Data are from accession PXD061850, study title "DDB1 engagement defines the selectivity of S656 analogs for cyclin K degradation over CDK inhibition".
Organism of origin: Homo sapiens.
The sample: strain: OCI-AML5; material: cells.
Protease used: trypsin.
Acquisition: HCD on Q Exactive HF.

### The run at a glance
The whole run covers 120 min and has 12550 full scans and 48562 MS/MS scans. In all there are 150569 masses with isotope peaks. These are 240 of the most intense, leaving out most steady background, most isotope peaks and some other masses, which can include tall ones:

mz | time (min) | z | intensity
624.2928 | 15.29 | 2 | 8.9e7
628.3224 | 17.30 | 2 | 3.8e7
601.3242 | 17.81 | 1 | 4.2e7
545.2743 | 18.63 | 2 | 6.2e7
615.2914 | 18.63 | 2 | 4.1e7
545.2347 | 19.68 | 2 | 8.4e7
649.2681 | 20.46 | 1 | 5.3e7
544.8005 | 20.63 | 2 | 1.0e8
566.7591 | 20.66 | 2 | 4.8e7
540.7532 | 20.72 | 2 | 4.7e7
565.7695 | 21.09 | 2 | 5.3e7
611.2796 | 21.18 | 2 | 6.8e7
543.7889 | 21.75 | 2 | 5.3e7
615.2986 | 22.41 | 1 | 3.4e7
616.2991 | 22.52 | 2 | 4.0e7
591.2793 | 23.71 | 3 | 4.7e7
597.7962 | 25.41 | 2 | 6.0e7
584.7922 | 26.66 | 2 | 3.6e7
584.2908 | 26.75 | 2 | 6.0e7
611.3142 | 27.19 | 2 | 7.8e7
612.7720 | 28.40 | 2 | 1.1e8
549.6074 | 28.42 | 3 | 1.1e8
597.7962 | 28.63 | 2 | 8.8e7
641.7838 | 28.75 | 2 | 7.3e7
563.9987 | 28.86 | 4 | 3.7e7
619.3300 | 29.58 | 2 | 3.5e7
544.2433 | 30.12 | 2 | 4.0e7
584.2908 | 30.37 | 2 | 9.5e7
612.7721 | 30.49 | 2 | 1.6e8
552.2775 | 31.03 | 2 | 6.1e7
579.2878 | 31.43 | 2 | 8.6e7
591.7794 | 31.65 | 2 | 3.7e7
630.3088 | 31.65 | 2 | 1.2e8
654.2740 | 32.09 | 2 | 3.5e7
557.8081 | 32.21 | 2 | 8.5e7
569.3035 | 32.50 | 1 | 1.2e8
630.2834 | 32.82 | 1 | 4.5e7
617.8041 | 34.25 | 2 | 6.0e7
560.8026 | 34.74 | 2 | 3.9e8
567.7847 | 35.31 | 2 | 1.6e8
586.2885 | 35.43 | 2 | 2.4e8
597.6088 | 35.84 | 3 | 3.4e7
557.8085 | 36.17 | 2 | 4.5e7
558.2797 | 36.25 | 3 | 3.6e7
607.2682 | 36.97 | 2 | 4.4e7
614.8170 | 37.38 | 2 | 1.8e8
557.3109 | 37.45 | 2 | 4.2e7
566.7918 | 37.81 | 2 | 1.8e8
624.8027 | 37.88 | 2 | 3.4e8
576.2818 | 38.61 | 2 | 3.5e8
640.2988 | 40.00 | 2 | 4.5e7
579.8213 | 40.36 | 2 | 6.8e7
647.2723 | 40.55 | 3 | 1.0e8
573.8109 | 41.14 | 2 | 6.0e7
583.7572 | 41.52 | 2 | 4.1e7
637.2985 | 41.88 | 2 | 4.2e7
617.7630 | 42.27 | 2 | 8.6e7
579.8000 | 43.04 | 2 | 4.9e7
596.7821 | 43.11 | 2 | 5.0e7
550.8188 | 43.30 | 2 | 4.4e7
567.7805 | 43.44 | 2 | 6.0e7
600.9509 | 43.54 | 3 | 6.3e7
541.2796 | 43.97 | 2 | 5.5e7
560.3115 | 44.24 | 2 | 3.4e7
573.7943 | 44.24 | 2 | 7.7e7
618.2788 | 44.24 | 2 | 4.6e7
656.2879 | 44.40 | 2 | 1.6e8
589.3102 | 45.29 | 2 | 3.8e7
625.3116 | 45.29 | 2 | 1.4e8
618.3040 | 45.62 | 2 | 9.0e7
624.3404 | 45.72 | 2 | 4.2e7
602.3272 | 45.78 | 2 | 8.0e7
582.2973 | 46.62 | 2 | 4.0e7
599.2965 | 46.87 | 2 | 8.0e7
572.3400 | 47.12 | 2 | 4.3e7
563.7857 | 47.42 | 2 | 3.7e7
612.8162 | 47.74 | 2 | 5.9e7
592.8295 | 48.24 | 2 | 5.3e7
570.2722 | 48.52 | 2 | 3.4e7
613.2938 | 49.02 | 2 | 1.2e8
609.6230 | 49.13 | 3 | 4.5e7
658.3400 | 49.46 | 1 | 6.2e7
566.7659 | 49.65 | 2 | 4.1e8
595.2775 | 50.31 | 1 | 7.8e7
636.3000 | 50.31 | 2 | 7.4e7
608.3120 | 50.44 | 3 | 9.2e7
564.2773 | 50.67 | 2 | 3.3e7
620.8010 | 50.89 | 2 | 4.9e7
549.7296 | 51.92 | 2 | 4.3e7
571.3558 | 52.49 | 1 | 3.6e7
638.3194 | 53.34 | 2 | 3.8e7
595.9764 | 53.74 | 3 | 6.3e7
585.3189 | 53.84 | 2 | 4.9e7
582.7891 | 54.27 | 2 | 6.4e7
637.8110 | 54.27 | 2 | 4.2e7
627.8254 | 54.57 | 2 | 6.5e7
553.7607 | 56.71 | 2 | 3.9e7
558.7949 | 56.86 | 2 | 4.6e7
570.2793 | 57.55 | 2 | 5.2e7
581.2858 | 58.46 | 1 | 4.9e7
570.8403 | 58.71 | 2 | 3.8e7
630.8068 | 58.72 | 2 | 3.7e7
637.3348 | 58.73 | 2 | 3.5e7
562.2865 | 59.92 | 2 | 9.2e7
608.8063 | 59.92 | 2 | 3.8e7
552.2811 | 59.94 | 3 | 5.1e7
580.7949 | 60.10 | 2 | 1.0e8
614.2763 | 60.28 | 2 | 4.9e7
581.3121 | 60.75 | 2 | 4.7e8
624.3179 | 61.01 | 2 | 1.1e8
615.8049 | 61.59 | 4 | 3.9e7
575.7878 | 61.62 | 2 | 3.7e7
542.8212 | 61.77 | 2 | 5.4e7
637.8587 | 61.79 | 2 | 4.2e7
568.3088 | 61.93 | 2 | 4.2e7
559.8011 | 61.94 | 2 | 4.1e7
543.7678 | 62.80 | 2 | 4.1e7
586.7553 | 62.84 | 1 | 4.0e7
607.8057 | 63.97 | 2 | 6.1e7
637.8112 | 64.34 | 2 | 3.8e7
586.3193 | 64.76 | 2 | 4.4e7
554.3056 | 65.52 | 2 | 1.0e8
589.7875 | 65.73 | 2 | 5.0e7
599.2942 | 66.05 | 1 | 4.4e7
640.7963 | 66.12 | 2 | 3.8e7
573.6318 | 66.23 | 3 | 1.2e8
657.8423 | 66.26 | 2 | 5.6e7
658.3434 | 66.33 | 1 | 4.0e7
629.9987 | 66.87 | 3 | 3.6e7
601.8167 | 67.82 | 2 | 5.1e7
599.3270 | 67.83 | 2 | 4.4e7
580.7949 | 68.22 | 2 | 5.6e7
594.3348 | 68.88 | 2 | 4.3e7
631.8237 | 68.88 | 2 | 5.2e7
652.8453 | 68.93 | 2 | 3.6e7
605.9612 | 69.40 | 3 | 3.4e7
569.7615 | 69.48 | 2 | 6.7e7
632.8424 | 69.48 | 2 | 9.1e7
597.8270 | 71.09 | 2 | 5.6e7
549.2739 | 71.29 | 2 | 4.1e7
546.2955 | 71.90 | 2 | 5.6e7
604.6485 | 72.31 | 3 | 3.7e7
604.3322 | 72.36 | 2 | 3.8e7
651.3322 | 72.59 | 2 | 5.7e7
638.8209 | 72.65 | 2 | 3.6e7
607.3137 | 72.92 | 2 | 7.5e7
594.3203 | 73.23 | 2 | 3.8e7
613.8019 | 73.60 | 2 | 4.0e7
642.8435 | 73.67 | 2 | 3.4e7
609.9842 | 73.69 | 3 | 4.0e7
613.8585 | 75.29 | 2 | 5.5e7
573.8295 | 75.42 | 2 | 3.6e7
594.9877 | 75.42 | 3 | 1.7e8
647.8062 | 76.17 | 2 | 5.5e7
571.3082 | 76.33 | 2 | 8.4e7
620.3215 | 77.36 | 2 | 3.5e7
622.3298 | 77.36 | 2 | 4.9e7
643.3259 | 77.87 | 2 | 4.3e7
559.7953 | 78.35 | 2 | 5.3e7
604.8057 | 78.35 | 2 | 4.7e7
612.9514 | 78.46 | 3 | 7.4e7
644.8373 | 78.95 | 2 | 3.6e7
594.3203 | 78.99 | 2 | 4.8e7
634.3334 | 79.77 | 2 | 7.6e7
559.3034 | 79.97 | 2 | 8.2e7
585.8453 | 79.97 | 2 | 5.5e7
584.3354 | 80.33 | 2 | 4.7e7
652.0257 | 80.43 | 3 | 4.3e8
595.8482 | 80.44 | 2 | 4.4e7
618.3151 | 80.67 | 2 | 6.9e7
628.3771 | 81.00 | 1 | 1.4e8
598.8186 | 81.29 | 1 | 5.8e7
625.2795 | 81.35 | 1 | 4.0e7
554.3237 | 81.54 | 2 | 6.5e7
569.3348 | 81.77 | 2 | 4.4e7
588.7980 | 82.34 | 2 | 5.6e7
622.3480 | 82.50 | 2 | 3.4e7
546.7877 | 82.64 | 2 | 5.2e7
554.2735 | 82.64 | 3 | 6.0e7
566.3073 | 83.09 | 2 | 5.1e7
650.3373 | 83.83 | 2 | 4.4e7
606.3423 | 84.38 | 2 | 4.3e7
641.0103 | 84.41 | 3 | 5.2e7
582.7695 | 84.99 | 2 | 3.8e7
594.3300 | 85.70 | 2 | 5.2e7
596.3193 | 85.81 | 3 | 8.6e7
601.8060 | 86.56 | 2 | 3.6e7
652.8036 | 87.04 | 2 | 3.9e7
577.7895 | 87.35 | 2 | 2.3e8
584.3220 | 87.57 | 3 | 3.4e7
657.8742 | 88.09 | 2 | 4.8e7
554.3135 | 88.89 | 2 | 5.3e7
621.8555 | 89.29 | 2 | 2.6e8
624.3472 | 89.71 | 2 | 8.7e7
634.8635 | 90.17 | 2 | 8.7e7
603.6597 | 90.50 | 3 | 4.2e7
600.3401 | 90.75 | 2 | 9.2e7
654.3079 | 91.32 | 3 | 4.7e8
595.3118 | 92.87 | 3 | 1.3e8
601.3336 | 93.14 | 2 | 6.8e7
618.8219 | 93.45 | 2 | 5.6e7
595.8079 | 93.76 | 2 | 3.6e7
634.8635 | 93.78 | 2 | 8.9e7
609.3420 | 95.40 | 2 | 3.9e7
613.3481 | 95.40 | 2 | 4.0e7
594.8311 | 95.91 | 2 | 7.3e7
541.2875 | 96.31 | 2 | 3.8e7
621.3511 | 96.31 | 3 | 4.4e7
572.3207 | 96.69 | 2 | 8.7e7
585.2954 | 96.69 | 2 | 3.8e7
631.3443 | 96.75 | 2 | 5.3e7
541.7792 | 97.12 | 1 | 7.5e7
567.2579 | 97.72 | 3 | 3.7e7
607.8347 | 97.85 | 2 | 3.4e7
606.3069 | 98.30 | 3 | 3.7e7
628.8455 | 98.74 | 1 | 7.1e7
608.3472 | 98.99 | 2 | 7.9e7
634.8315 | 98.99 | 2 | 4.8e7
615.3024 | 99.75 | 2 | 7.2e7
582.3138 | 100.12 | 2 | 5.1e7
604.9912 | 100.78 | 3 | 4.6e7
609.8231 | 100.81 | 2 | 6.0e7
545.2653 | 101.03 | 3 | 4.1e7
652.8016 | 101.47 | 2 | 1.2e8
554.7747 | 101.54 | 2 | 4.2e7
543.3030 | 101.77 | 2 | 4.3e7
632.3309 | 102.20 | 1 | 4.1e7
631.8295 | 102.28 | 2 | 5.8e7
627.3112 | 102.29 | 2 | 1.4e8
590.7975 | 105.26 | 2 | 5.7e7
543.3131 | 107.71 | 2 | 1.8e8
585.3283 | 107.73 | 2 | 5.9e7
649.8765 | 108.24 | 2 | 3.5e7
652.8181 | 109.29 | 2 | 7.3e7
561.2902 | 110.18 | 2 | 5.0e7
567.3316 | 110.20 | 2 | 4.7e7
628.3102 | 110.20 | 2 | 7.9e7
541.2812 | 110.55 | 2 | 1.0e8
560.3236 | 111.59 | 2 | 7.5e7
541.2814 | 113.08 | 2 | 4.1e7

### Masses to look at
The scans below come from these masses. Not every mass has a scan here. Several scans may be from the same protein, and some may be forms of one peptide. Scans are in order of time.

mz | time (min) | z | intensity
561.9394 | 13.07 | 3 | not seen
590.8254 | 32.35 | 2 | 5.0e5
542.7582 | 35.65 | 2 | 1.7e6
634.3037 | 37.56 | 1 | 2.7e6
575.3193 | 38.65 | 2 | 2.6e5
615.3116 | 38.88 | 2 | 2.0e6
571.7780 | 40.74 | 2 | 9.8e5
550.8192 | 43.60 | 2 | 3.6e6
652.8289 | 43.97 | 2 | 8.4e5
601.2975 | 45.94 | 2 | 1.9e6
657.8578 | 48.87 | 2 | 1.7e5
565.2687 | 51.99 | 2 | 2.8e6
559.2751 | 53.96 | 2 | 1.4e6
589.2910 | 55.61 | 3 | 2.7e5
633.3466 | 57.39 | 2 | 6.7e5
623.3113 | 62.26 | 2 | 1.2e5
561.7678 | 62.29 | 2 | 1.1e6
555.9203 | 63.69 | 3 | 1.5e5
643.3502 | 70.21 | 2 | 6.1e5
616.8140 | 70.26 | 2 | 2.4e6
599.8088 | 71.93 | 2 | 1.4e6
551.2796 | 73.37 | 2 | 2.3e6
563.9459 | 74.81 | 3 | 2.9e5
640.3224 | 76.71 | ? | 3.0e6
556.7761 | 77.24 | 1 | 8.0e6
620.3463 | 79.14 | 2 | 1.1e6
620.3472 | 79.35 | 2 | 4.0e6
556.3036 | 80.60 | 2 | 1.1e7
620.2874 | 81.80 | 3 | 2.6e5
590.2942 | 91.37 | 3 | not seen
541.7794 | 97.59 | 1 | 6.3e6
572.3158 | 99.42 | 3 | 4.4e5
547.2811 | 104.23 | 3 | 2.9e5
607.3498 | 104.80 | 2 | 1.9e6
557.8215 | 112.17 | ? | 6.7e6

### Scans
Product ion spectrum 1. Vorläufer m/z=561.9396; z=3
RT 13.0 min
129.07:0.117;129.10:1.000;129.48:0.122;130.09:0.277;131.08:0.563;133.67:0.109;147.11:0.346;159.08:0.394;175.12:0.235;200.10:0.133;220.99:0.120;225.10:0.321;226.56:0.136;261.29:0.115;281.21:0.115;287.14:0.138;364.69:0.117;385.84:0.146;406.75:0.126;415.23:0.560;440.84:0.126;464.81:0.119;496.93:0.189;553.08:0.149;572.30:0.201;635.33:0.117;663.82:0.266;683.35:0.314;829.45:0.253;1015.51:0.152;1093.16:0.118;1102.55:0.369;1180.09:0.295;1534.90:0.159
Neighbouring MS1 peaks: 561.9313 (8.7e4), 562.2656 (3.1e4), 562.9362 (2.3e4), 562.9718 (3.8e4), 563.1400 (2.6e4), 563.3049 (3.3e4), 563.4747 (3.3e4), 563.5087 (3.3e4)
Rank 1: SAQASHSADTRPAGAEK (0.99)
Interpreted peaks: int(AG) = 129.07, y1-H2O = 129.10, y1-NH3 = 130.09, a2 = 131.08, y1 = 147.11, b2 = 159.08, int(AQ) = 200.10, int(SH) = 225.10, b3 = 287.14, y8++ = 415.23, y6 = 572.30, y13++ = 663.82, y8 = 829.45, y10 = 1015.51, y11 = 1102.55

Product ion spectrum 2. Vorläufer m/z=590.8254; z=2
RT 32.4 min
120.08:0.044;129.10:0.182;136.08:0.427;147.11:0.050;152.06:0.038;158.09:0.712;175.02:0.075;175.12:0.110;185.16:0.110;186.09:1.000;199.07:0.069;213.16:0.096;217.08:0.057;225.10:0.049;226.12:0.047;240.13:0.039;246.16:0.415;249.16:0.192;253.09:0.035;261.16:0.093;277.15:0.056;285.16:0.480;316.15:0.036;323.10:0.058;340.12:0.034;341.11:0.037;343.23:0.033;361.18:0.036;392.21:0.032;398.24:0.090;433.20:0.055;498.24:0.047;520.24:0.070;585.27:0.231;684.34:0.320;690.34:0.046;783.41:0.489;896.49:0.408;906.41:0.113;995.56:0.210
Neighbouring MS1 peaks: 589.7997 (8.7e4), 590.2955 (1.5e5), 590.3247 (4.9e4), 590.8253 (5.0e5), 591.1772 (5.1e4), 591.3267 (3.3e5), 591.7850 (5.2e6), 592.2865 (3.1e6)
Rank 1: (+57.02)-GAVIVVSHDAR (0.65)
Interpreted peaks: a2 = 158.09, y1 = 175.12, int(VI-CO) = 185.16, b2 = 186.09, int(VI) = 213.16, int(SH) = 225.10, y2 = 246.16, int(HD) = 253.09, b3 = 285.16, int(SHD) = 340.12, y3 = 361.18, y7++ = 392.21, b4 = 398.24, y4 = 498.24, y5 = 585.27, y6 = 684.34, y7 = 783.41, y8 = 896.49, y9 = 995.56

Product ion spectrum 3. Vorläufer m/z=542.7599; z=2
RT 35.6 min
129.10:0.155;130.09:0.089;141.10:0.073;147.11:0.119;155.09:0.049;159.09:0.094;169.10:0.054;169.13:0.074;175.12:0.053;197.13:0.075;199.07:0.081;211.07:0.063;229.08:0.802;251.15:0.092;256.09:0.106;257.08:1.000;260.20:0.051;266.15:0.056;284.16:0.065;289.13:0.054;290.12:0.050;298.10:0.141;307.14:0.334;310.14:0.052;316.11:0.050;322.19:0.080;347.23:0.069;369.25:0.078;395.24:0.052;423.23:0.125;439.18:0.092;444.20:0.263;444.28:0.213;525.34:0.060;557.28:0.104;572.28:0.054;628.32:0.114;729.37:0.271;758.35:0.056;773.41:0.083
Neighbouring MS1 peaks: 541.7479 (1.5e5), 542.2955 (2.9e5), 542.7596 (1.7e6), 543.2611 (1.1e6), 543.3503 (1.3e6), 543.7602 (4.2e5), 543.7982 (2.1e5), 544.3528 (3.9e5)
Rank 1: (+26.02)-DDVTALHC(+57.02)K (0.85)
Interpreted peaks: y1-H2O = 129.10, y1-NH3 = 130.09, y1 = 147.11, a2 = 229.08, int(LH) = 251.15, b2 = 257.08, y2-H2O = 289.13, y2-NH3 = 290.12, int(HC(+57.02)) = 298.10, y2 = 307.14, int(ALH) = 322.19, int(TALH) = 423.23, b4-H2O = 439.18, y3 = 444.20, y4 = 557.28, y5 = 628.32, y6 = 729.37

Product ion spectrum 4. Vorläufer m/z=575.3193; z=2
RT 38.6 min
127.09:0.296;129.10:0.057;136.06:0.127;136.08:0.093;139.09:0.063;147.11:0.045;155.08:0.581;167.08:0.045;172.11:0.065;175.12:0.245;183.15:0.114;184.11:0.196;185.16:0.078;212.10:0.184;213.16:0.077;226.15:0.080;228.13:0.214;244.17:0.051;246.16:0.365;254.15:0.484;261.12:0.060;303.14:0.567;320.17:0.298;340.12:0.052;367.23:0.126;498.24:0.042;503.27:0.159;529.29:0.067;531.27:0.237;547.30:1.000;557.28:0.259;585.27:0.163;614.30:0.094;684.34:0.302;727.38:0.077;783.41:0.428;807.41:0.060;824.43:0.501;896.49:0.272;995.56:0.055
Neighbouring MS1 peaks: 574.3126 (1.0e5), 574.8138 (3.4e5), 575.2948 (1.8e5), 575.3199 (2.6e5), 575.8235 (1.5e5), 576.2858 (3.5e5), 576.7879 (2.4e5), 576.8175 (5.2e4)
Rank 1: (+26.02)-GAVIVVSHDAR (0.80)
Interpreted peaks: a2 = 127.09, b2 = 155.08, y1 = 175.12, int(VI-CO) = 185.16, int(VI) = 213.16, a3 = 226.15, y2 = 246.16, b3 = 254.15, int(SHD) = 340.12, b4 = 367.23, y4 = 498.24, y5 = 585.27, y6 = 684.34, y7 = 783.41, y8 = 896.49, y9 = 995.56

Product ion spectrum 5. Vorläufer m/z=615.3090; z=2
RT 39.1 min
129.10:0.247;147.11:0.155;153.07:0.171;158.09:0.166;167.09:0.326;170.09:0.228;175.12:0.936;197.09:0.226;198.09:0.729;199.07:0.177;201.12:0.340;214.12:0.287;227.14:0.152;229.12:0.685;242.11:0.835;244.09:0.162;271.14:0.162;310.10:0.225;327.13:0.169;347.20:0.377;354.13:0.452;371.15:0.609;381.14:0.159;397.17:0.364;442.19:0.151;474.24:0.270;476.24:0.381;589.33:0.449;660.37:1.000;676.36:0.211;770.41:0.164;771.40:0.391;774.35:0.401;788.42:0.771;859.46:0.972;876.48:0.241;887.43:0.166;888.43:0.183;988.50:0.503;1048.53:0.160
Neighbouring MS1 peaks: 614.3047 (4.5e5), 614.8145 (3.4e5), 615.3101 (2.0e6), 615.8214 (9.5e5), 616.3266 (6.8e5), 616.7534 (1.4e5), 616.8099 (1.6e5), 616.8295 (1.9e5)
Rank 1: (+26.02)-TNEAQAIETAR (0.80)
Interpreted peaks: y1-NH3 = 158.09, y1 = 175.12, a2 = 214.12, b2 = 242.11, int(NE) = 244.09, int(AQA) = 271.14, y3 = 347.20, b3-NH3 = 354.13, b3 = 371.15, b4 = 442.19, y4 = 476.24, y5 = 589.33, y6 = 660.37, y7-H2O = 770.41, y7-NH3 = 771.40, y7 = 788.42, y8 = 859.46, y9 = 988.50

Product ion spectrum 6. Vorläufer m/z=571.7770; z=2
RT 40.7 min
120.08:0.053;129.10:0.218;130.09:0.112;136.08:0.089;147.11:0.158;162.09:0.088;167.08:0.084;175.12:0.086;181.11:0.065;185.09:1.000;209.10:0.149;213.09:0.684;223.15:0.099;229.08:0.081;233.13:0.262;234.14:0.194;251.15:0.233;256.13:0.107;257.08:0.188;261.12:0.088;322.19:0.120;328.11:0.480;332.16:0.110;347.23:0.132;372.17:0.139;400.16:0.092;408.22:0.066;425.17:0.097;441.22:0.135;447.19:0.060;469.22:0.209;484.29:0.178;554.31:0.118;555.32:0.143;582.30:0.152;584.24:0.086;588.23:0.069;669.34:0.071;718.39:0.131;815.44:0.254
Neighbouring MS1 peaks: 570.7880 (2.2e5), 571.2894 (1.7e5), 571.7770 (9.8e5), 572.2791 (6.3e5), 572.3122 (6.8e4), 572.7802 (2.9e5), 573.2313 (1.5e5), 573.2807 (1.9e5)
Rank 1: (+26.02)-ADDPYAHLSK (0.90)
Interpreted peaks: y1-H2O = 129.10, y1-NH3 = 130.09, Y immonium = 136.08, y1 = 147.11, int(AH-CO) = 181.11, a2 = 185.09, int(AH) = 209.10, b2 = 213.09, int(HL-CO) = 223.15, int(PY-CO) = 233.13, y2 = 234.14, int(HL) = 251.15, int(PY) = 261.12, int(AHL) = 322.19, b3 = 328.11, int(PYA) = 332.16, y3 = 347.23, int(YAH) = 372.17, y7++ = 408.22, b4 = 425.17, int(DPYA) = 447.19, int(PYAH) = 469.22, y4 = 484.29, y5 = 555.32, int(PYAHL) = 582.30, b5 = 588.23, int(PYAHLS) = 669.34, y6 = 718.39, y7 = 815.44

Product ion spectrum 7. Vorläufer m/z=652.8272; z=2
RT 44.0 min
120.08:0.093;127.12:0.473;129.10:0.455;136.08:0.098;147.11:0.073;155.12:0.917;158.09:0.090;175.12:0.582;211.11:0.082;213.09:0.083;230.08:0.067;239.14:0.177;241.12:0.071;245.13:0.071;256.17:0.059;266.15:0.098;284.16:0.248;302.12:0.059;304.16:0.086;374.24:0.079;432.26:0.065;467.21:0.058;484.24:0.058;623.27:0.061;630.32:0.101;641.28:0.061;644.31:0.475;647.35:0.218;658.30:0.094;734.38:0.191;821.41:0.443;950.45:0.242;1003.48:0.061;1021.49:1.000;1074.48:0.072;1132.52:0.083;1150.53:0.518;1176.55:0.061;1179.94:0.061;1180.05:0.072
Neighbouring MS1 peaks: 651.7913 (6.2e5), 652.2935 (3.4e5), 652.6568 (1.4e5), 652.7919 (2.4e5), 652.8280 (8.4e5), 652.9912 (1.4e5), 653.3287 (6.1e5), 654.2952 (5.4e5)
Rank 1: (+26.02)-KEAESSPFVER (0.90)
Interpreted peaks: F immonium = 120.08, a1 = 127.12, b1 = 155.12, y1-NH3 = 158.09, y1 = 175.12, int(PF) = 245.13, a2 = 256.17, b2-H2O = 266.15, b2 = 284.16, y2 = 304.16, b4-NH3 = 467.21, b4 = 484.24, y5-NH3 = 630.32, b6-NH3 = 641.28, p-NH3++ = 644.31, y5 = 647.35, b6 = 658.30, y6 = 734.38, y7 = 821.41, y8 = 950.45, y9-H2O = 1003.48, y9 = 1021.49, y10-H2O = 1132.52, y10 = 1150.53

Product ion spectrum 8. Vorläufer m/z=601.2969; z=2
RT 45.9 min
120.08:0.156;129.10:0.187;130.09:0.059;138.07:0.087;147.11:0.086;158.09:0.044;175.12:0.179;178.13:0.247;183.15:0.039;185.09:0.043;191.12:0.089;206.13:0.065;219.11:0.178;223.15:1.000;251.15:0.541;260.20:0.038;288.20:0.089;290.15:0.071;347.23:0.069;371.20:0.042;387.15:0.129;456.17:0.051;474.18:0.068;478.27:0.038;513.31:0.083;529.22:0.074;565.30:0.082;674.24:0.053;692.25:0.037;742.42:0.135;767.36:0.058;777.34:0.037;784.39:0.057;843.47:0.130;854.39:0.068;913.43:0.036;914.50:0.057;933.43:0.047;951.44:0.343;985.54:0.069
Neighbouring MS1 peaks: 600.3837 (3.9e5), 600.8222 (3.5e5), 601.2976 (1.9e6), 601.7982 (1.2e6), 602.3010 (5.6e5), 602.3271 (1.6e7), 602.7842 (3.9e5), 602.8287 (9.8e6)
Rank 1: HLPSSDSMSLK (0.99)
Interpreted peaks: y1-H2O = 129.10, y1-NH3 = 130.09, y1 = 147.11, int(PS) = 185.09, a2 = 223.15, b2 = 251.15, y2 = 260.20, y3 = 347.23, int(PSSD) = 387.15, int(PSSDS) = 474.18, y4 = 478.27, y5 = 565.30, y7 = 767.36, y8 = 854.39, y9-H2O = 933.43, y9 = 951.44

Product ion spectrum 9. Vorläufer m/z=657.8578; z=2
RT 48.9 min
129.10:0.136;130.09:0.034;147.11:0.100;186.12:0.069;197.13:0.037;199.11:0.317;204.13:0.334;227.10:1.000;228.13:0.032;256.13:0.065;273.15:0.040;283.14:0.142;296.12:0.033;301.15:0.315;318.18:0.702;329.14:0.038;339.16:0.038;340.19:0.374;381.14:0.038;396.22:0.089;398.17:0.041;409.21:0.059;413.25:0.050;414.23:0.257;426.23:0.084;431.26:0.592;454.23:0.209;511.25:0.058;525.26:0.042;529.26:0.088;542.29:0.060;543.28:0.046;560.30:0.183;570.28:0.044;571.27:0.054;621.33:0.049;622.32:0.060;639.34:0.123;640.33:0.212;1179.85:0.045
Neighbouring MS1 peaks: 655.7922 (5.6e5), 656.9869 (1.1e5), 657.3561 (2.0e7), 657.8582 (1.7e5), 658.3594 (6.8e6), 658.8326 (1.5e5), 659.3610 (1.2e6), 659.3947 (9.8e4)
Rank 1: (+26.02)-AELNGKDGFIPK (0.90)
Interpreted peaks: y1-H2O = 129.10, y1-NH3 = 130.09, y1 = 147.11, a2 = 199.11, b2 = 227.10, int(GKD) = 301.15, b3 = 340.19, int(LNGK) = 413.25, a4 = 426.23, b4 = 454.23, b5 = 511.25, b6-H2O = 621.33, b6-NH3 = 622.32, b6 = 639.34

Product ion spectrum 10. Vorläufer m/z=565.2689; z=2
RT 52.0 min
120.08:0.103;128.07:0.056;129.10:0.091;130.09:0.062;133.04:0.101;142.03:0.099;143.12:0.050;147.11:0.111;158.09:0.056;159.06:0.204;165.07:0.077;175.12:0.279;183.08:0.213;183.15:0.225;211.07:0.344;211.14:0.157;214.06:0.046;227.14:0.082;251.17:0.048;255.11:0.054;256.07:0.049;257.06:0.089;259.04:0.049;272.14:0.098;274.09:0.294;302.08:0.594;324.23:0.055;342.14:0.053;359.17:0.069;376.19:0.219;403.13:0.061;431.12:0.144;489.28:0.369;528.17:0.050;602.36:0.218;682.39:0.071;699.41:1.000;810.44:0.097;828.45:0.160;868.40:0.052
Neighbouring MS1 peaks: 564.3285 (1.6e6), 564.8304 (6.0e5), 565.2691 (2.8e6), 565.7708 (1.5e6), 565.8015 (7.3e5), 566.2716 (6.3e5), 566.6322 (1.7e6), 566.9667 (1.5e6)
Rank 1: (+26.02)-C(+57.02)DEPILSNR (0.90)
Interpreted peaks: C(cam) immonium = 133.04, y1-NH3 = 158.09, a1 = 159.06, y1 = 175.12, int(PI-CO) = 183.15, int(PI) = 211.14, y2-NH3 = 272.14, a2 = 274.09, b2 = 302.08, int(PIL) = 324.23, y3-NH3 = 359.17, y3 = 376.19, a3 = 403.13, b3 = 431.12, y4 = 489.28, b4 = 528.17, y5 = 602.36, y6-NH3 = 682.39, y6 = 699.41, y7-H2O = 810.44, y7 = 828.45

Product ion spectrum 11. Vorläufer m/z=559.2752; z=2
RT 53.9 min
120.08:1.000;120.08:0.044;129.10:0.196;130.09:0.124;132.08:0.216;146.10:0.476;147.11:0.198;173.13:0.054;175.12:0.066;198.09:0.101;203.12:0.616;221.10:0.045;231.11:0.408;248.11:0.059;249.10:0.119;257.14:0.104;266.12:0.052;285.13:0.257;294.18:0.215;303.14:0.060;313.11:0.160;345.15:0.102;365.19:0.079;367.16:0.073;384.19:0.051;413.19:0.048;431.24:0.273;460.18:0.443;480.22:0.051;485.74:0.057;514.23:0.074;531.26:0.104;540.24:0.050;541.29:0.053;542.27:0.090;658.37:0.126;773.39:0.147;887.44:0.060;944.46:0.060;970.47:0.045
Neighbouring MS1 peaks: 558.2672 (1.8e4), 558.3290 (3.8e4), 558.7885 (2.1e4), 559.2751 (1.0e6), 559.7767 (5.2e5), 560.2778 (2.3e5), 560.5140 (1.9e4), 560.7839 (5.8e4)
Rank 1: (+26.02)-FGNDVQHFK (0.85)
Interpreted peaks: F immonium = 120.08, y1-H2O = 129.10, y1-NH3 = 130.09, a1 = 146.10, y1 = 147.11, a2 = 203.12, b2 = 231.11, int(HF-CO) = 257.14, int(QH) = 266.12, int(HF) = 285.13, y2 = 294.18, b3 = 345.15, int(VQH) = 365.19, int(QHF) = 413.19, y3 = 431.24, b4 = 460.18, int(DVQH) = 480.22, y4-H2O = 541.29, y4-NH3 = 542.27, y5 = 658.37, y6 = 773.39, y7 = 887.44, y8 = 944.46

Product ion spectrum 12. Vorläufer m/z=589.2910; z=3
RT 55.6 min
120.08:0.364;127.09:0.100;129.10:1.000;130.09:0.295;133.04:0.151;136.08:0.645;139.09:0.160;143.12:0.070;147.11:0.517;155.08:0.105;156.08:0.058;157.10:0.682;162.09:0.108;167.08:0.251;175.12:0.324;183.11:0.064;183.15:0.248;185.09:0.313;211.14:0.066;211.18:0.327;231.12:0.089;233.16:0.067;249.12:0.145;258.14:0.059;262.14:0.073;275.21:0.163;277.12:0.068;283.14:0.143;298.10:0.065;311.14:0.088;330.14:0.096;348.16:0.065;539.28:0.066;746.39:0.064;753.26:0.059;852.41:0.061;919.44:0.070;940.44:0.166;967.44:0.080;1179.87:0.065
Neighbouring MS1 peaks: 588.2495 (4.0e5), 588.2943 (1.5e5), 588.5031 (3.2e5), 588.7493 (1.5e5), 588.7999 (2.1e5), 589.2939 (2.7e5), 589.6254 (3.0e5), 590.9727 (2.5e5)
Rank 1: (+26.02)-ASYFIC(+57.02)HDQETIKK (0.35)
Interpreted peaks: F immonium = 120.08, y1-H2O = 129.10, y1-NH3 = 130.09, C(cam) immonium = 133.04, Y immonium = 136.08, y1 = 147.11, a2 = 157.10, b2-H2O = 167.08, b2 = 185.09, y2 = 275.21, int(YF-CO) = 283.14, int(C(+57.02)H) = 298.10, int(YF) = 311.14, b3-H2O = 330.14, b3 = 348.16

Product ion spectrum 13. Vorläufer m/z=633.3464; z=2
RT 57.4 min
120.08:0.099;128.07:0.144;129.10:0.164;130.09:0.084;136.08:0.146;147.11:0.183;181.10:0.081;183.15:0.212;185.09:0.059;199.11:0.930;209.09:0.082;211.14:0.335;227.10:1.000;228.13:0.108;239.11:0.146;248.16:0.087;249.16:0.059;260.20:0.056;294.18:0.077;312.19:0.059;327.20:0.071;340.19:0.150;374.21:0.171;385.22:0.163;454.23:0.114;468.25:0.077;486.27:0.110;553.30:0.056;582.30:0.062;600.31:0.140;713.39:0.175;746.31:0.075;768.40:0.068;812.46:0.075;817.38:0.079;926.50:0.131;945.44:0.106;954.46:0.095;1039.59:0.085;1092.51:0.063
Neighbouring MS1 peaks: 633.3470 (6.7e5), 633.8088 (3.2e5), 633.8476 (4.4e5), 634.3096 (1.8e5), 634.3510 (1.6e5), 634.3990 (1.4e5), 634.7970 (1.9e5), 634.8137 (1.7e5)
Rank 1: (+26.02)-EALNVINTHTK (0.90)
Interpreted peaks: a1 = 128.07, y1-H2O = 129.10, y1-NH3 = 130.09, y1 = 147.11, a2 = 199.11, b2-H2O = 209.09, b2 = 227.10, int(LN) = 228.13, int(TH) = 239.11, y2 = 248.16, a3 = 312.19, int(LNV) = 327.20, b3 = 340.19, y3 = 385.22, b4 = 454.23, y4-H2O = 468.25, y4 = 486.27, b5 = 553.30, y5-H2O = 582.30, y5 = 600.31, y6 = 713.39, y7 = 812.46, y8 = 926.50, y9 = 1039.59

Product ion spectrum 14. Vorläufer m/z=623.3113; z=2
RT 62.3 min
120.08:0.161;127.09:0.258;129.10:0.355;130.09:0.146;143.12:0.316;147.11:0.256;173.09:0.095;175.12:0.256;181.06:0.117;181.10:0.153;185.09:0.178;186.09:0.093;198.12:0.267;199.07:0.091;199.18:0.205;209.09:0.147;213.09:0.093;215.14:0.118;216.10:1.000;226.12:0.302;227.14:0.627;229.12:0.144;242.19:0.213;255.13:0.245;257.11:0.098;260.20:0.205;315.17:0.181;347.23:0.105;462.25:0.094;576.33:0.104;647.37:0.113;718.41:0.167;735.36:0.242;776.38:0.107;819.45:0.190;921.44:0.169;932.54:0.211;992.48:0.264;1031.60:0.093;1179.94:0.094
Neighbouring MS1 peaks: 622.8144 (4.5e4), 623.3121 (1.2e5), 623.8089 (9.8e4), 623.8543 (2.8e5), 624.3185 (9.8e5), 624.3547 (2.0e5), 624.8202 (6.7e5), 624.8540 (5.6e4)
Rank 1: (+26.02)-QAMLENASDIK (0.85)
Interpreted peaks: a1 = 127.09, y1-H2O = 129.10, y1-NH3 = 130.09, y1 = 147.11, a2 = 198.12, b2-NH3 = 209.09, b2 = 226.12, y2-H2O = 242.19, y2 = 260.20, y6-H2O++ = 315.17, y4 = 462.25, y7 = 776.38

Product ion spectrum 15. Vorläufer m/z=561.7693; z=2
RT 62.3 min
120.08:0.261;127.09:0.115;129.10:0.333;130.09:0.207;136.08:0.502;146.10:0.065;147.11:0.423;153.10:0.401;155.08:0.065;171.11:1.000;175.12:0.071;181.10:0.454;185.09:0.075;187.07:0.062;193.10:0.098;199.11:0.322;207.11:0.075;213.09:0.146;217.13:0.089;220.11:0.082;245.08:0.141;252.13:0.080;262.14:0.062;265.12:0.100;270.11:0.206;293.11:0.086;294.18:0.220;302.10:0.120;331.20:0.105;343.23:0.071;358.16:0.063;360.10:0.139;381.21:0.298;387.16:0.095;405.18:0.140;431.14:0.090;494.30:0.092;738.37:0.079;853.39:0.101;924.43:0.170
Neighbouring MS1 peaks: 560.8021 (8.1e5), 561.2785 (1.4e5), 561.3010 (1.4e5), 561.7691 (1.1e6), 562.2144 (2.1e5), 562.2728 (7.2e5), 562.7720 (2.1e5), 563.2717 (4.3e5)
Rank 1: (+26.02)-ATADDELSFK (0.85)
Interpreted peaks: F immonium = 120.08, y1-H2O = 129.10, y1-NH3 = 130.09, y1 = 147.11, a2 = 171.11, b2-H2O = 181.10, int(AD) = 187.07, b2 = 199.11, int(DE) = 245.08, b3-H2O = 252.13, y2 = 294.18, int(ADD) = 302.10, int(DEL) = 358.16, int(DDE) = 360.10, y3 = 381.21, int(ADDE) = 431.14, y4 = 494.30, y6 = 738.37, y7 = 853.39, y8 = 924.43

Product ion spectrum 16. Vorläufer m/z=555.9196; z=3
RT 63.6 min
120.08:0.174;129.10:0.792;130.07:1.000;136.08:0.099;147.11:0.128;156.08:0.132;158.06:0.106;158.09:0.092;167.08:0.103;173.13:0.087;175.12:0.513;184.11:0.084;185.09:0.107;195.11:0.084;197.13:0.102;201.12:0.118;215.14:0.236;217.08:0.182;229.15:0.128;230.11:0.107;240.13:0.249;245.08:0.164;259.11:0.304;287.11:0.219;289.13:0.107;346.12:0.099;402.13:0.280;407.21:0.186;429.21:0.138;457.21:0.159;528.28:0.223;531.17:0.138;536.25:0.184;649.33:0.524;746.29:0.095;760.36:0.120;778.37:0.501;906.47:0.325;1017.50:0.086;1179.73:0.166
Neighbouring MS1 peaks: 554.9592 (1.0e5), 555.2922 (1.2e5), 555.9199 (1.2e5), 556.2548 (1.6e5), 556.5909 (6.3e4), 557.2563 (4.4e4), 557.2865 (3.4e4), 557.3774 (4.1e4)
Rank 1: (+26.02)-MEDETQKELETMR (0.90)
Interpreted peaks: a1 = 130.07, b1 = 158.06, y1-NH3 = 158.09, y1 = 175.12, int(ED-CO) = 217.08, int(TQ) = 230.11, int(ED) = 245.08, a2 = 259.11, b2 = 287.11, y2-NH3 = 289.13, int(DET) = 346.12, b3 = 402.13, y3 = 407.21, b4 = 531.17, y4 = 536.25, y5 = 649.33, y6-H2O = 760.36, y6 = 778.37, y7 = 906.47, y8-NH3 = 1017.50

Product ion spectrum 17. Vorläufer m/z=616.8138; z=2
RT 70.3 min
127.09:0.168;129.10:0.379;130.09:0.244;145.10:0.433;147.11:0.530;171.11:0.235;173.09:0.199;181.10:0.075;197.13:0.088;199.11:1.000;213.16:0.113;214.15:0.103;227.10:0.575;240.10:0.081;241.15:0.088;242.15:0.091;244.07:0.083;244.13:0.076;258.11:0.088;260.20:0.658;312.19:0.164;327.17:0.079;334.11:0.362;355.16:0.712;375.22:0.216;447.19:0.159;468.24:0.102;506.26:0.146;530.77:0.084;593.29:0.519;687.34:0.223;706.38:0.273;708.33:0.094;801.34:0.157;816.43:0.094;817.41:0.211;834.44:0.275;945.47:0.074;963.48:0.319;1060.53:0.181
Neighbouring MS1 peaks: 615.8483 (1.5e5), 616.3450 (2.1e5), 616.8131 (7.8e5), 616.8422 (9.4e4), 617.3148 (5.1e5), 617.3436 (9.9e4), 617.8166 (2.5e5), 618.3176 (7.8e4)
Rank 1: (+26.02)-LEC(+57.02)EKLASEK (0.30)
Interpreted peaks: y1-H2O = 129.10, y1-NH3 = 130.09, y1 = 147.11, a2 = 241.15

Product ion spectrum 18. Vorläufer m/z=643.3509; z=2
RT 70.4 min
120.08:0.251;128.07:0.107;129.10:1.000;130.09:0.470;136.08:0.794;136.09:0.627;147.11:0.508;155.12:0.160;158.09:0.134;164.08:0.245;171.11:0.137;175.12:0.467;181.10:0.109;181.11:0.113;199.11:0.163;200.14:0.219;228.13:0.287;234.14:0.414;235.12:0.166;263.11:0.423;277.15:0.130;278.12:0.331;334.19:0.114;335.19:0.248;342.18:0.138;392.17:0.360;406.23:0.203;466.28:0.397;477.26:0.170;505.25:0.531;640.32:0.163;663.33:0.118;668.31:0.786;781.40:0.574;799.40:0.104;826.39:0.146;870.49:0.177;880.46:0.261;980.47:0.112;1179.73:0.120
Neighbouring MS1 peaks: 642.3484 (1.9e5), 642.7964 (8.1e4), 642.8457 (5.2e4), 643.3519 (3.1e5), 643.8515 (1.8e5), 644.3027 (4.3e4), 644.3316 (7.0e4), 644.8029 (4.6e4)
Rank 1: (+26.02)-HNNLYLVATSK (0.90)
Interpreted peaks: y1-H2O = 129.10, y1-NH3 = 130.09, Y immonium = 136.08, a1 = 136.09, y1 = 147.11, b1 = 164.08, int(VA) = 171.11, int(NL-CO) = 200.14, int(NL) = 228.13, y2 = 234.14, int(LY) = 277.15, b2 = 278.12, y3 = 335.19, int(NNL) = 342.18, b3 = 392.17, y4 = 406.23, a4 = 477.26, b4 = 505.25, a5 = 640.32, b5 = 668.31, b6 = 781.40, b7 = 880.46

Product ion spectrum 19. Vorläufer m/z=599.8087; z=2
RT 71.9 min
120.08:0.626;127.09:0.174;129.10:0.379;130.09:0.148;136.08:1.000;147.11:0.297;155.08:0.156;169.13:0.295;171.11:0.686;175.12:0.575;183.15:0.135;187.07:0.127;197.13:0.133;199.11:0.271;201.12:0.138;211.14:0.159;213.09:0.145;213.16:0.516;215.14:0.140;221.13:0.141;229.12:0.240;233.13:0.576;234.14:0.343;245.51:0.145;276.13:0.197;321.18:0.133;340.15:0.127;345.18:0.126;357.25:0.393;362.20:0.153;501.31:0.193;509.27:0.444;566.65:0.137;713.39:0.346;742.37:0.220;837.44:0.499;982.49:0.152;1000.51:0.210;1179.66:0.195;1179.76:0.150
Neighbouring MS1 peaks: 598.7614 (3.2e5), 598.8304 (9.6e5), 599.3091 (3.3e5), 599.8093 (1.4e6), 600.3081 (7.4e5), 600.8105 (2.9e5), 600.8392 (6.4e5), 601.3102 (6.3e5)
Rank 1: TPYGASIFQSK (0.99)
Interpreted peaks: F immonium = 120.08, y1-H2O = 129.10, y1-NH3 = 130.09, Y immonium = 136.08, y1 = 147.11, a2 = 171.11, b2 = 199.11, int(SI) = 201.12, y2 = 234.14, int(FQ) = 276.13, y3-NH3 = 345.18, y3 = 362.20, y4 = 509.27, y8 = 837.44, y9-H2O = 982.49, y9 = 1000.51

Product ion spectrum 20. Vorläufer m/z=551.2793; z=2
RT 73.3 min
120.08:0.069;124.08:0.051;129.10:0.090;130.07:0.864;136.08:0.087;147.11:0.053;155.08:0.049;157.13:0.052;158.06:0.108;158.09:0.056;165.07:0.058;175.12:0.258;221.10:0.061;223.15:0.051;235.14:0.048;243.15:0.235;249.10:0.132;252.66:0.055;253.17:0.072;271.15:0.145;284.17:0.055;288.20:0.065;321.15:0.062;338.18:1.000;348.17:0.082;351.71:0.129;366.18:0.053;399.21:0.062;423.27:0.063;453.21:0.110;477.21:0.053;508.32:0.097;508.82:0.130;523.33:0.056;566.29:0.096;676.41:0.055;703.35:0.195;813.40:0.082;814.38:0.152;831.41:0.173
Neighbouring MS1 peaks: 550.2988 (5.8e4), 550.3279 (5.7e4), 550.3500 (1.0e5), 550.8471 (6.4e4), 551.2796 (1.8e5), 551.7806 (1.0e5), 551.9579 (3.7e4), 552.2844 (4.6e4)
Rank 1: (+26.02)-MLQHIDYR (0.90)
Interpreted peaks: a1 = 130.07, Y immonium = 136.08, b1 = 158.06, y1-NH3 = 158.09, y1 = 175.12, a2 = 243.15, b2 = 271.15, y2-NH3 = 321.15, y2 = 338.18, int(HID) = 366.18, b3 = 399.21, y3 = 453.21, y4 = 566.29, y5 = 703.35, y6-H2O = 813.40, y6-NH3 = 814.38, y6 = 831.41

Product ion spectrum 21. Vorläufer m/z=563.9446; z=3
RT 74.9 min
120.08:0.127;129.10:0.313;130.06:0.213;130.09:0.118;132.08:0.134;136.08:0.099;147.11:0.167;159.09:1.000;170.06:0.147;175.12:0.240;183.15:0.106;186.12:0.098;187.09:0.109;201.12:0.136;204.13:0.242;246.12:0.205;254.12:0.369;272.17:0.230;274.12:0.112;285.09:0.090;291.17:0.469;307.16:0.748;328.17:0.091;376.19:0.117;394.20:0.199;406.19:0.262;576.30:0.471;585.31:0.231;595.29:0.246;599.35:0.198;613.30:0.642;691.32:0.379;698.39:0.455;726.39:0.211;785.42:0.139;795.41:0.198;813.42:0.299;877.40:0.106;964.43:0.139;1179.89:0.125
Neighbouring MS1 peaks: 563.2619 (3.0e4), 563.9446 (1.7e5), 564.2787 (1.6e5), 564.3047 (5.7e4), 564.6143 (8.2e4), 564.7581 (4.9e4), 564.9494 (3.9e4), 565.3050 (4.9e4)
Rank 1: (+57.02)-NRPTSISWDGLDSGK (0.65)
Interpreted peaks: y1-H2O = 129.10, y1-NH3 = 130.09, y1 = 147.11, W immonium = 159.09, y2-H2O = 186.12, int(SI) = 201.12, y2 = 204.13, int(SW-CO) = 246.12, int(SW) = 274.12, y3 = 291.17, b2 = 328.17, y4 = 406.19, y6 = 576.30, a5 = 585.31, b5-H2O = 595.29, b5 = 613.30, y7 = 691.32, a6 = 698.39, b6 = 726.39, a7 = 785.42, b7-H2O = 795.41, b7 = 813.42, y8 = 877.40, y9 = 964.43

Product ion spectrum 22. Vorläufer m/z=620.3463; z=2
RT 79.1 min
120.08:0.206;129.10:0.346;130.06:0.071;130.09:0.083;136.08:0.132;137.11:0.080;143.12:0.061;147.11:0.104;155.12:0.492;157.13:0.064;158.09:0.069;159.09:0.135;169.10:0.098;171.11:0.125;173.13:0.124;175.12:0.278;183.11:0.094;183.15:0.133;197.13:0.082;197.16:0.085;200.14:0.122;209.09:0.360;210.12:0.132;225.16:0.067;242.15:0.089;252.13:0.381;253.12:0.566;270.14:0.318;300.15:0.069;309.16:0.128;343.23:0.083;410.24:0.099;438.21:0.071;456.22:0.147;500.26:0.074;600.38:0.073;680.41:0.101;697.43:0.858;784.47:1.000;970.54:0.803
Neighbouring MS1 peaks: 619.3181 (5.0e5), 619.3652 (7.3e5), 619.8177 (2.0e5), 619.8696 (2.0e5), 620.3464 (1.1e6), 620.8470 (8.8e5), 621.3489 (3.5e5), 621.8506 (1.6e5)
Rank 1: (+26.02)-DKWSPALQIR (0.80)
Interpreted peaks: y1-NH3 = 158.09, W immonium = 159.09, int(PA) = 169.10, y1 = 175.12, a2 = 242.15, b2-H2O = 252.13, b2-NH3 = 253.12, b2 = 270.14, int(PALQ) = 410.24, b3-H2O = 438.21, b3 = 456.22, y5 = 600.38, y6-NH3 = 680.41, y6 = 697.43, y7 = 784.47, y8 = 970.54

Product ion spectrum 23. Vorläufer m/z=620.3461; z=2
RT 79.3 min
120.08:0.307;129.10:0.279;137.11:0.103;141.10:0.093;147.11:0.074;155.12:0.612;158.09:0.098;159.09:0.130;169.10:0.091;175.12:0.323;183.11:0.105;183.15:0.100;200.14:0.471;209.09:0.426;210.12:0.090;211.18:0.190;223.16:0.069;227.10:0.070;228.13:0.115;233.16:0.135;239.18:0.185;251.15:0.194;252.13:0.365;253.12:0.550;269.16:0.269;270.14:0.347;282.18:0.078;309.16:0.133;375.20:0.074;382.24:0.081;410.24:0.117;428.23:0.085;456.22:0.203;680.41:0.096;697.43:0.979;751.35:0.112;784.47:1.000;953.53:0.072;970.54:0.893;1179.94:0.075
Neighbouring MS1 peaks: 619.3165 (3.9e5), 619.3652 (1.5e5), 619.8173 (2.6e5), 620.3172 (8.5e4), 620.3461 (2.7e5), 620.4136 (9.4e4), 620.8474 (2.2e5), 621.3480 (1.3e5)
Rank 1: (+26.02)-DKWSPALQIR (0.35)
Interpreted peaks: int(PA-CO) = 141.10, y1-NH3 = 158.09, W immonium = 159.09, int(PA) = 169.10, y1 = 175.12, b2-H2O = 252.13, b2-NH3 = 253.12, b2 = 270.14, int(PAL) = 282.18, int(PALQ) = 410.24, a3 = 428.23, b3 = 456.22, y6-NH3 = 680.41, y6 = 697.43, y7 = 784.47, y8 = 970.54

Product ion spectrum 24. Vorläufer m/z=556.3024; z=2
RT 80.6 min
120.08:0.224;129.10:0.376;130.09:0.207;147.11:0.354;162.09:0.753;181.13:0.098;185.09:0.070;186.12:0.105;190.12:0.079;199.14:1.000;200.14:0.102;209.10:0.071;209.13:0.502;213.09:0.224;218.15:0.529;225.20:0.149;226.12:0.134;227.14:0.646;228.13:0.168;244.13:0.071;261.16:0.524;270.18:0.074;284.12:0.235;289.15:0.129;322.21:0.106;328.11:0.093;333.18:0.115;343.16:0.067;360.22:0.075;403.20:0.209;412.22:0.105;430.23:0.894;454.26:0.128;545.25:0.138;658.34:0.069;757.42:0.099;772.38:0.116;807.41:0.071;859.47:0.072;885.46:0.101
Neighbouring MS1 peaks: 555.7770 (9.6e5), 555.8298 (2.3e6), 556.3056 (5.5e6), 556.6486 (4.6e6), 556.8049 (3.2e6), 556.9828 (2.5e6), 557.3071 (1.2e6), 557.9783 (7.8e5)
Rank 1: (+26.02)-LSLNIDPDAK (0.90)
Interpreted peaks: y1-H2O = 129.10, y1-NH3 = 130.09, y1 = 147.11, int(DP-CO) = 185.09, a2 = 199.14, y2-H2O = 200.14, b2-H2O = 209.13, int(DP) = 213.09, y2 = 218.15, b2 = 227.14, int(LN) = 228.13, int(PDA) = 284.12, b3-H2O = 322.21, int(DPD) = 328.11, y3 = 333.18, int(NID) = 343.16, y4-H2O = 412.22, y4 = 430.23, b4 = 454.26, y5 = 545.25, y6 = 658.34, y7 = 772.38, y8 = 885.46

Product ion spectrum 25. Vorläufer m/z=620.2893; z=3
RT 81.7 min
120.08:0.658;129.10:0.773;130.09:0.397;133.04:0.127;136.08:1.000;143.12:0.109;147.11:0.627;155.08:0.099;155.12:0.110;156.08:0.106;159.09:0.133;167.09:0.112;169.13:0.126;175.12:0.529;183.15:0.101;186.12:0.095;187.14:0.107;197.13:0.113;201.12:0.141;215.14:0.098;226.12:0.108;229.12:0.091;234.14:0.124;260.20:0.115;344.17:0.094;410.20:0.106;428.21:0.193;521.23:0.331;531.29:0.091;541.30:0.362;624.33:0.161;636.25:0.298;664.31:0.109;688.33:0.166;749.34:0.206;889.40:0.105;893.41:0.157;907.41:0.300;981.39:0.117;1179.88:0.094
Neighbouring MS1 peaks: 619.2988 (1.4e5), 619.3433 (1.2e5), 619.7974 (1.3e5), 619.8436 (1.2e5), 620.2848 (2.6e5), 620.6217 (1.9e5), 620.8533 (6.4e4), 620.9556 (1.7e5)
Rank 1: (+26.02)-KGTDIM(+15.99)YTGTLDC(+57.02)WR (0.70)
Interpreted peaks: C(cam) immonium = 133.04, Y immonium = 136.08, b1 = 155.12, W immonium = 159.09, y1 = 175.12, int(TL-CO) = 187.14, int(TL-H2O) = 197.13, int(DI-CO) = 201.12, int(TL) = 215.14, int(DI) = 229.12, y2-NH3 = 344.17, b4-H2O = 410.20, b4 = 428.21, y3 = 521.23, b5 = 541.30, b6-CH4SO = 624.33, y4 = 636.25, b6 = 688.33, y5 = 749.34, y7-H2O = 889.40, y7 = 907.41

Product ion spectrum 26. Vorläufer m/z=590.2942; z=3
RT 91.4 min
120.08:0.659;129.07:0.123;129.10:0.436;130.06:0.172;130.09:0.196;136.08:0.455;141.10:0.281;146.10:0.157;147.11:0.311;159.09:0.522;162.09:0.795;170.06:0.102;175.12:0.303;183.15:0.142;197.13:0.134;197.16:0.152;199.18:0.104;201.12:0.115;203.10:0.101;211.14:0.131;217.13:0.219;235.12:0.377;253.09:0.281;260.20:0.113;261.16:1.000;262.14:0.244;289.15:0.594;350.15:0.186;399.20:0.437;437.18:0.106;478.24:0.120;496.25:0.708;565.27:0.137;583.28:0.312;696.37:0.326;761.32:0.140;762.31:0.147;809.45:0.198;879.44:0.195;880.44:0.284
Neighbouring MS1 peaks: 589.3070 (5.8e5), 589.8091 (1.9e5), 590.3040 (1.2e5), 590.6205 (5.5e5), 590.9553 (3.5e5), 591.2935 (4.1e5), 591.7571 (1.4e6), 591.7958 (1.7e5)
Rank 1: (+26.02)-VYWDNGAQIISPHDK (0.90)
Interpreted peaks: int(GA) = 129.07, y1-H2O = 129.10, y1-NH3 = 130.09, Y immonium = 136.08, y1 = 147.11, W immonium = 159.09, int(IS) = 201.12, int(PH) = 235.12, int(HD) = 253.09, a2 = 261.16, y2 = 262.14, b2 = 289.15, int(PHD) = 350.15, y3 = 399.20, int(SPHD) = 437.18, y4-H2O = 478.24, y4 = 496.25, y5-H2O = 565.27, y5 = 583.28, y6 = 696.37, b6 = 761.32, y7 = 809.45

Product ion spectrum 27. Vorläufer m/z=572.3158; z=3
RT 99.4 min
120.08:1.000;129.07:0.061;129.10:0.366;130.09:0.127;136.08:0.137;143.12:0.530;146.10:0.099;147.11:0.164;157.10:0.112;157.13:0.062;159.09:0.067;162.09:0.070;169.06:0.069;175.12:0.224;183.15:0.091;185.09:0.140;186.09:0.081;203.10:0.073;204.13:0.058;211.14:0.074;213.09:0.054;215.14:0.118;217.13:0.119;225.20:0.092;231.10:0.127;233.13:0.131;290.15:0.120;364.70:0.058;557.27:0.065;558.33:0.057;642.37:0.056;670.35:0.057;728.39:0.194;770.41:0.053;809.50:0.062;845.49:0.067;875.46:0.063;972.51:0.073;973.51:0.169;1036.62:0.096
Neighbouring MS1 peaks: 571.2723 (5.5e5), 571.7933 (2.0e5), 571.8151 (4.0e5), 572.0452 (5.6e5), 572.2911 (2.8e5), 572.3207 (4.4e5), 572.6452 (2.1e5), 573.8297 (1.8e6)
Rank 1: (+26.02)-LYTLVLTDPDAPSRK (0.35) / GQVLSTSARHQVTTTK isolated at M+1 (0.20)
More than one peptide fits the precursor and some of the fragments.
Interpreted peaks (top candidate): y1-H2O = 129.10, y1-NH3 = 130.09, Y immonium = 136.08, y1 = 147.11, y5 = 558.33, y7 = 770.41

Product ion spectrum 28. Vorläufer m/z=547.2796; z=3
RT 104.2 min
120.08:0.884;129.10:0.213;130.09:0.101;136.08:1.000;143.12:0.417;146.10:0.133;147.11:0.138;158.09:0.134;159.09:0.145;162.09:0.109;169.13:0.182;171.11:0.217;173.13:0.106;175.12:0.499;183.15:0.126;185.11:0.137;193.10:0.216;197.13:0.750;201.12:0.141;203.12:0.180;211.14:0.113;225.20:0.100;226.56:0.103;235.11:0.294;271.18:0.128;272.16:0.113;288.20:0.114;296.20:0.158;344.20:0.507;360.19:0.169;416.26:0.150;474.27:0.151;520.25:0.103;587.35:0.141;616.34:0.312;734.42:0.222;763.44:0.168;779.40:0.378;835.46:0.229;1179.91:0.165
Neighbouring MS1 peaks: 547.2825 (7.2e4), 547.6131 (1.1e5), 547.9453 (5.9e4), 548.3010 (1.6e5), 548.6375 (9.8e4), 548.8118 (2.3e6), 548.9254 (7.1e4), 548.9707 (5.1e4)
Rank 1: (+26.02)-IGFFNQQYAEQLR (0.90)
Interpreted peaks: F immonium = 120.08, Y immonium = 136.08, y1-NH3 = 158.09, a2 = 169.13, y1 = 175.12, b2 = 197.13, int(YA) = 235.11, y2-NH3 = 271.18, y2 = 288.20, b3 = 344.20, y3 = 416.26, y5 = 616.34, y6 = 779.40

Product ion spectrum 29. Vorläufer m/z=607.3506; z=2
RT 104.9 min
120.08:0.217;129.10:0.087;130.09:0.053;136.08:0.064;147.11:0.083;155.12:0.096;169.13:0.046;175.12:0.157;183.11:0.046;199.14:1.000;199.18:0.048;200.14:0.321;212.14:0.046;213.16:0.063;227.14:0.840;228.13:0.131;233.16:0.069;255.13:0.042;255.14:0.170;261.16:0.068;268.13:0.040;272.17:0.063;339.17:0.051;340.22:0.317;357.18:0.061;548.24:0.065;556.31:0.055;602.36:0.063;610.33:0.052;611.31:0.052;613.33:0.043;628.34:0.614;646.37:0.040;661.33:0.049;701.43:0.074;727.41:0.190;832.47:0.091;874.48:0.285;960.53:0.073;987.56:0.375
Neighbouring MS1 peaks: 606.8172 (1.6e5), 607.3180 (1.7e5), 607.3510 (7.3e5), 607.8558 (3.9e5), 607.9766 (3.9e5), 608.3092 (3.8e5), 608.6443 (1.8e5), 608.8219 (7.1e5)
Rank 1: (+26.02)-SILFVPTSAPR (0.80)
Interpreted peaks: F immonium = 120.08, y1 = 175.12, a2 = 199.14, b2 = 227.14, int(LF-CO) = 233.16, y2-NH3 = 255.14, int(LF) = 261.16, y2 = 272.17, b3 = 340.22, int(PTSA) = 357.18, y6-H2O = 610.33, y6-NH3 = 611.31, y6 = 628.34, y7 = 727.41, y8 = 874.48, y9 = 987.56

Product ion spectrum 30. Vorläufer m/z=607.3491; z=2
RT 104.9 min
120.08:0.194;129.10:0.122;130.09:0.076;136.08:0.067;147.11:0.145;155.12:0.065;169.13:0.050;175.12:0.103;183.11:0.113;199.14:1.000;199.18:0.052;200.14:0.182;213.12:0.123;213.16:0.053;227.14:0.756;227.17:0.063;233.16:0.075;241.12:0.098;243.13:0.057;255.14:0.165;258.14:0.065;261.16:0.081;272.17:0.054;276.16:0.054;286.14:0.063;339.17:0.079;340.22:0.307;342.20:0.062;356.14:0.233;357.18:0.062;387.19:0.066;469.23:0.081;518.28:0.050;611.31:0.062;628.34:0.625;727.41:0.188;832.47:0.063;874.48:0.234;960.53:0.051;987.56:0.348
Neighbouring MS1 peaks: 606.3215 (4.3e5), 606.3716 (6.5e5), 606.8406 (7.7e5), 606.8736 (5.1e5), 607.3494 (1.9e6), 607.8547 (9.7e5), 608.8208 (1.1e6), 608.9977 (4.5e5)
Rank 1: (+26.02)-SILFVPTSAPR (0.80)
Interpreted peaks: F immonium = 120.08, y1 = 175.12, a2 = 199.14, int(IL-CO) = 199.18, b2 = 227.14, int(IL) = 227.17, int(LF-CO) = 233.16, y2-NH3 = 255.14, int(LF) = 261.16, y2 = 272.17, int(PTS) = 286.14, b3 = 340.22, int(PTSA) = 357.18, y6-NH3 = 611.31, y6 = 628.34, y7 = 727.41, y8 = 874.48, y9 = 987.56

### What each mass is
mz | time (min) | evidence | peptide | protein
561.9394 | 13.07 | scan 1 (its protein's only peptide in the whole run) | SAQASHSADTRPAGAEK | SNAPC4 (rests on one peptide)
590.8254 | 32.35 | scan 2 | (+57.02)-GAVIVVSHDAR (uncertain) | ABCF1, if the peptide is right
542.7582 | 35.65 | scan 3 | (+26.02)-DDVTALHC(+57.02)K | SRP72
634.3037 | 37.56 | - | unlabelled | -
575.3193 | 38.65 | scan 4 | (+26.02)-GAVIVVSHDAR (uncertain) | ABCF1, if the peptide is right
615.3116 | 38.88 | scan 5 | (+26.02)-TNEAQAIETAR (uncertain) | UBE2N (or a close relative), if the peptide is right
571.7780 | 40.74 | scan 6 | (+26.02)-ADDPYAHLSK | ABCF1
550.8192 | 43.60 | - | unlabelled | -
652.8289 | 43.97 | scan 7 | (+26.02)-KEAESSPFVER | HSP90B1
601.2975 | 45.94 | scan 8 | HLPSSDSMSLK | SRP72
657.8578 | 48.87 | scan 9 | (+26.02)-AELNGKDGFIPK | GRB2
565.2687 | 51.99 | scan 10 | (+26.02)-C(+57.02)DEPILSNR | PEBP1
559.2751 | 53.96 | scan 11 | (+26.02)-FGNDVQHFK | GRB2
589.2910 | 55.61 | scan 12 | (+26.02)-ASYFIC(+57.02)HDQETIKK (only a guess) | PGM2, if the peptide is right
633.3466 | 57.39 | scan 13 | (+26.02)-EALNVINTHTK | SRP72
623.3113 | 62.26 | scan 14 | (+26.02)-QAMLENASDIK | ABCF1
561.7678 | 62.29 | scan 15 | (+26.02)-ATADDELSFK | GRB2
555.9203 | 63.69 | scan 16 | (+26.02)-MEDETQKELETMR | PITPNB
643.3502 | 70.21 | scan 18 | (+26.02)-HNNLYLVATSK | AP1M1
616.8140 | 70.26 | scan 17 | (+26.02)-LEC(+57.02)EKLASEK (only a guess) | TLE1 (or a close relative), if the peptide is right
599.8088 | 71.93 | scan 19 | TPYGASIFQSK | TLE1 (or a close relative)
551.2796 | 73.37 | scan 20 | (+26.02)-MLQHIDYR | SNRPB (or a close relative)
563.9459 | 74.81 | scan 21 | (+57.02)-NRPTSISWDGLDSGK (uncertain) | PEBP1, if the peptide is right
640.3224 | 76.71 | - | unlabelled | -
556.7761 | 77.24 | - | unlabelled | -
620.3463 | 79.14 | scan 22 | (+26.02)-DKWSPALQIR (uncertain) | UBE2N (or a close relative), if the peptide is right
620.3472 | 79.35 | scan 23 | (+26.02)-DKWSPALQIR (only a guess) | UBE2N (or a close relative), if the peptide is right
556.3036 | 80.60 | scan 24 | (+26.02)-LSLNIDPDAK | HSP90B1
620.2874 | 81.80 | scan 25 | (+26.02)-KGTDIM(+15.99)YTGTLDC(+57.02)WR (uncertain) | SLC25A5, if the peptide is right
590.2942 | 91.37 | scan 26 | (+26.02)-VYWDNGAQIISPHDK | PGM2
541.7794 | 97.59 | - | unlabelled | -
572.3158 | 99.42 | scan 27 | (+26.02)-LYTLVLTDPDAPSRK (only a guess) | PEBP1, if the peptide is right
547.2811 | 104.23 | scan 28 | (+26.02)-IGFFNQQYAEQLR | ABCF1
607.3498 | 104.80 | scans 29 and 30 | (+26.02)-SILFVPTSAPR (uncertain) | HSP90B1, if the peptide is right
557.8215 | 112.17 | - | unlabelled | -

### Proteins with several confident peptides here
- Scans 3, 8 and 13: 3 peptides of Signal recognition particle subunit SRP72 (SRP72, O76094). These scans cover residues 43-51, 63-73 and 505-515 of its 671 residues.
- Scans 6, 14 and 28: 3 peptides of ATP-binding cassette sub-family F member 1 (ABCF1, Q8NE71). These scans cover residues 246-255, 295-305 and 690-702 of its 845 residues. Scans 2 and 4 may belong here too.
- Scans 7 and 24: 2 peptides of Endoplasmin (HSP90B1, P14625). These scans cover residues 547-557 and 745-754 of its 803 residues. Scans 29 and 30 may belong here too.
- Scans 9, 11 and 15: 3 peptides of Growth factor receptor-bound protein 2 (GRB2, P62993). These scans cover residues 11-20, 39-50 and 101-109 of its 217 residues.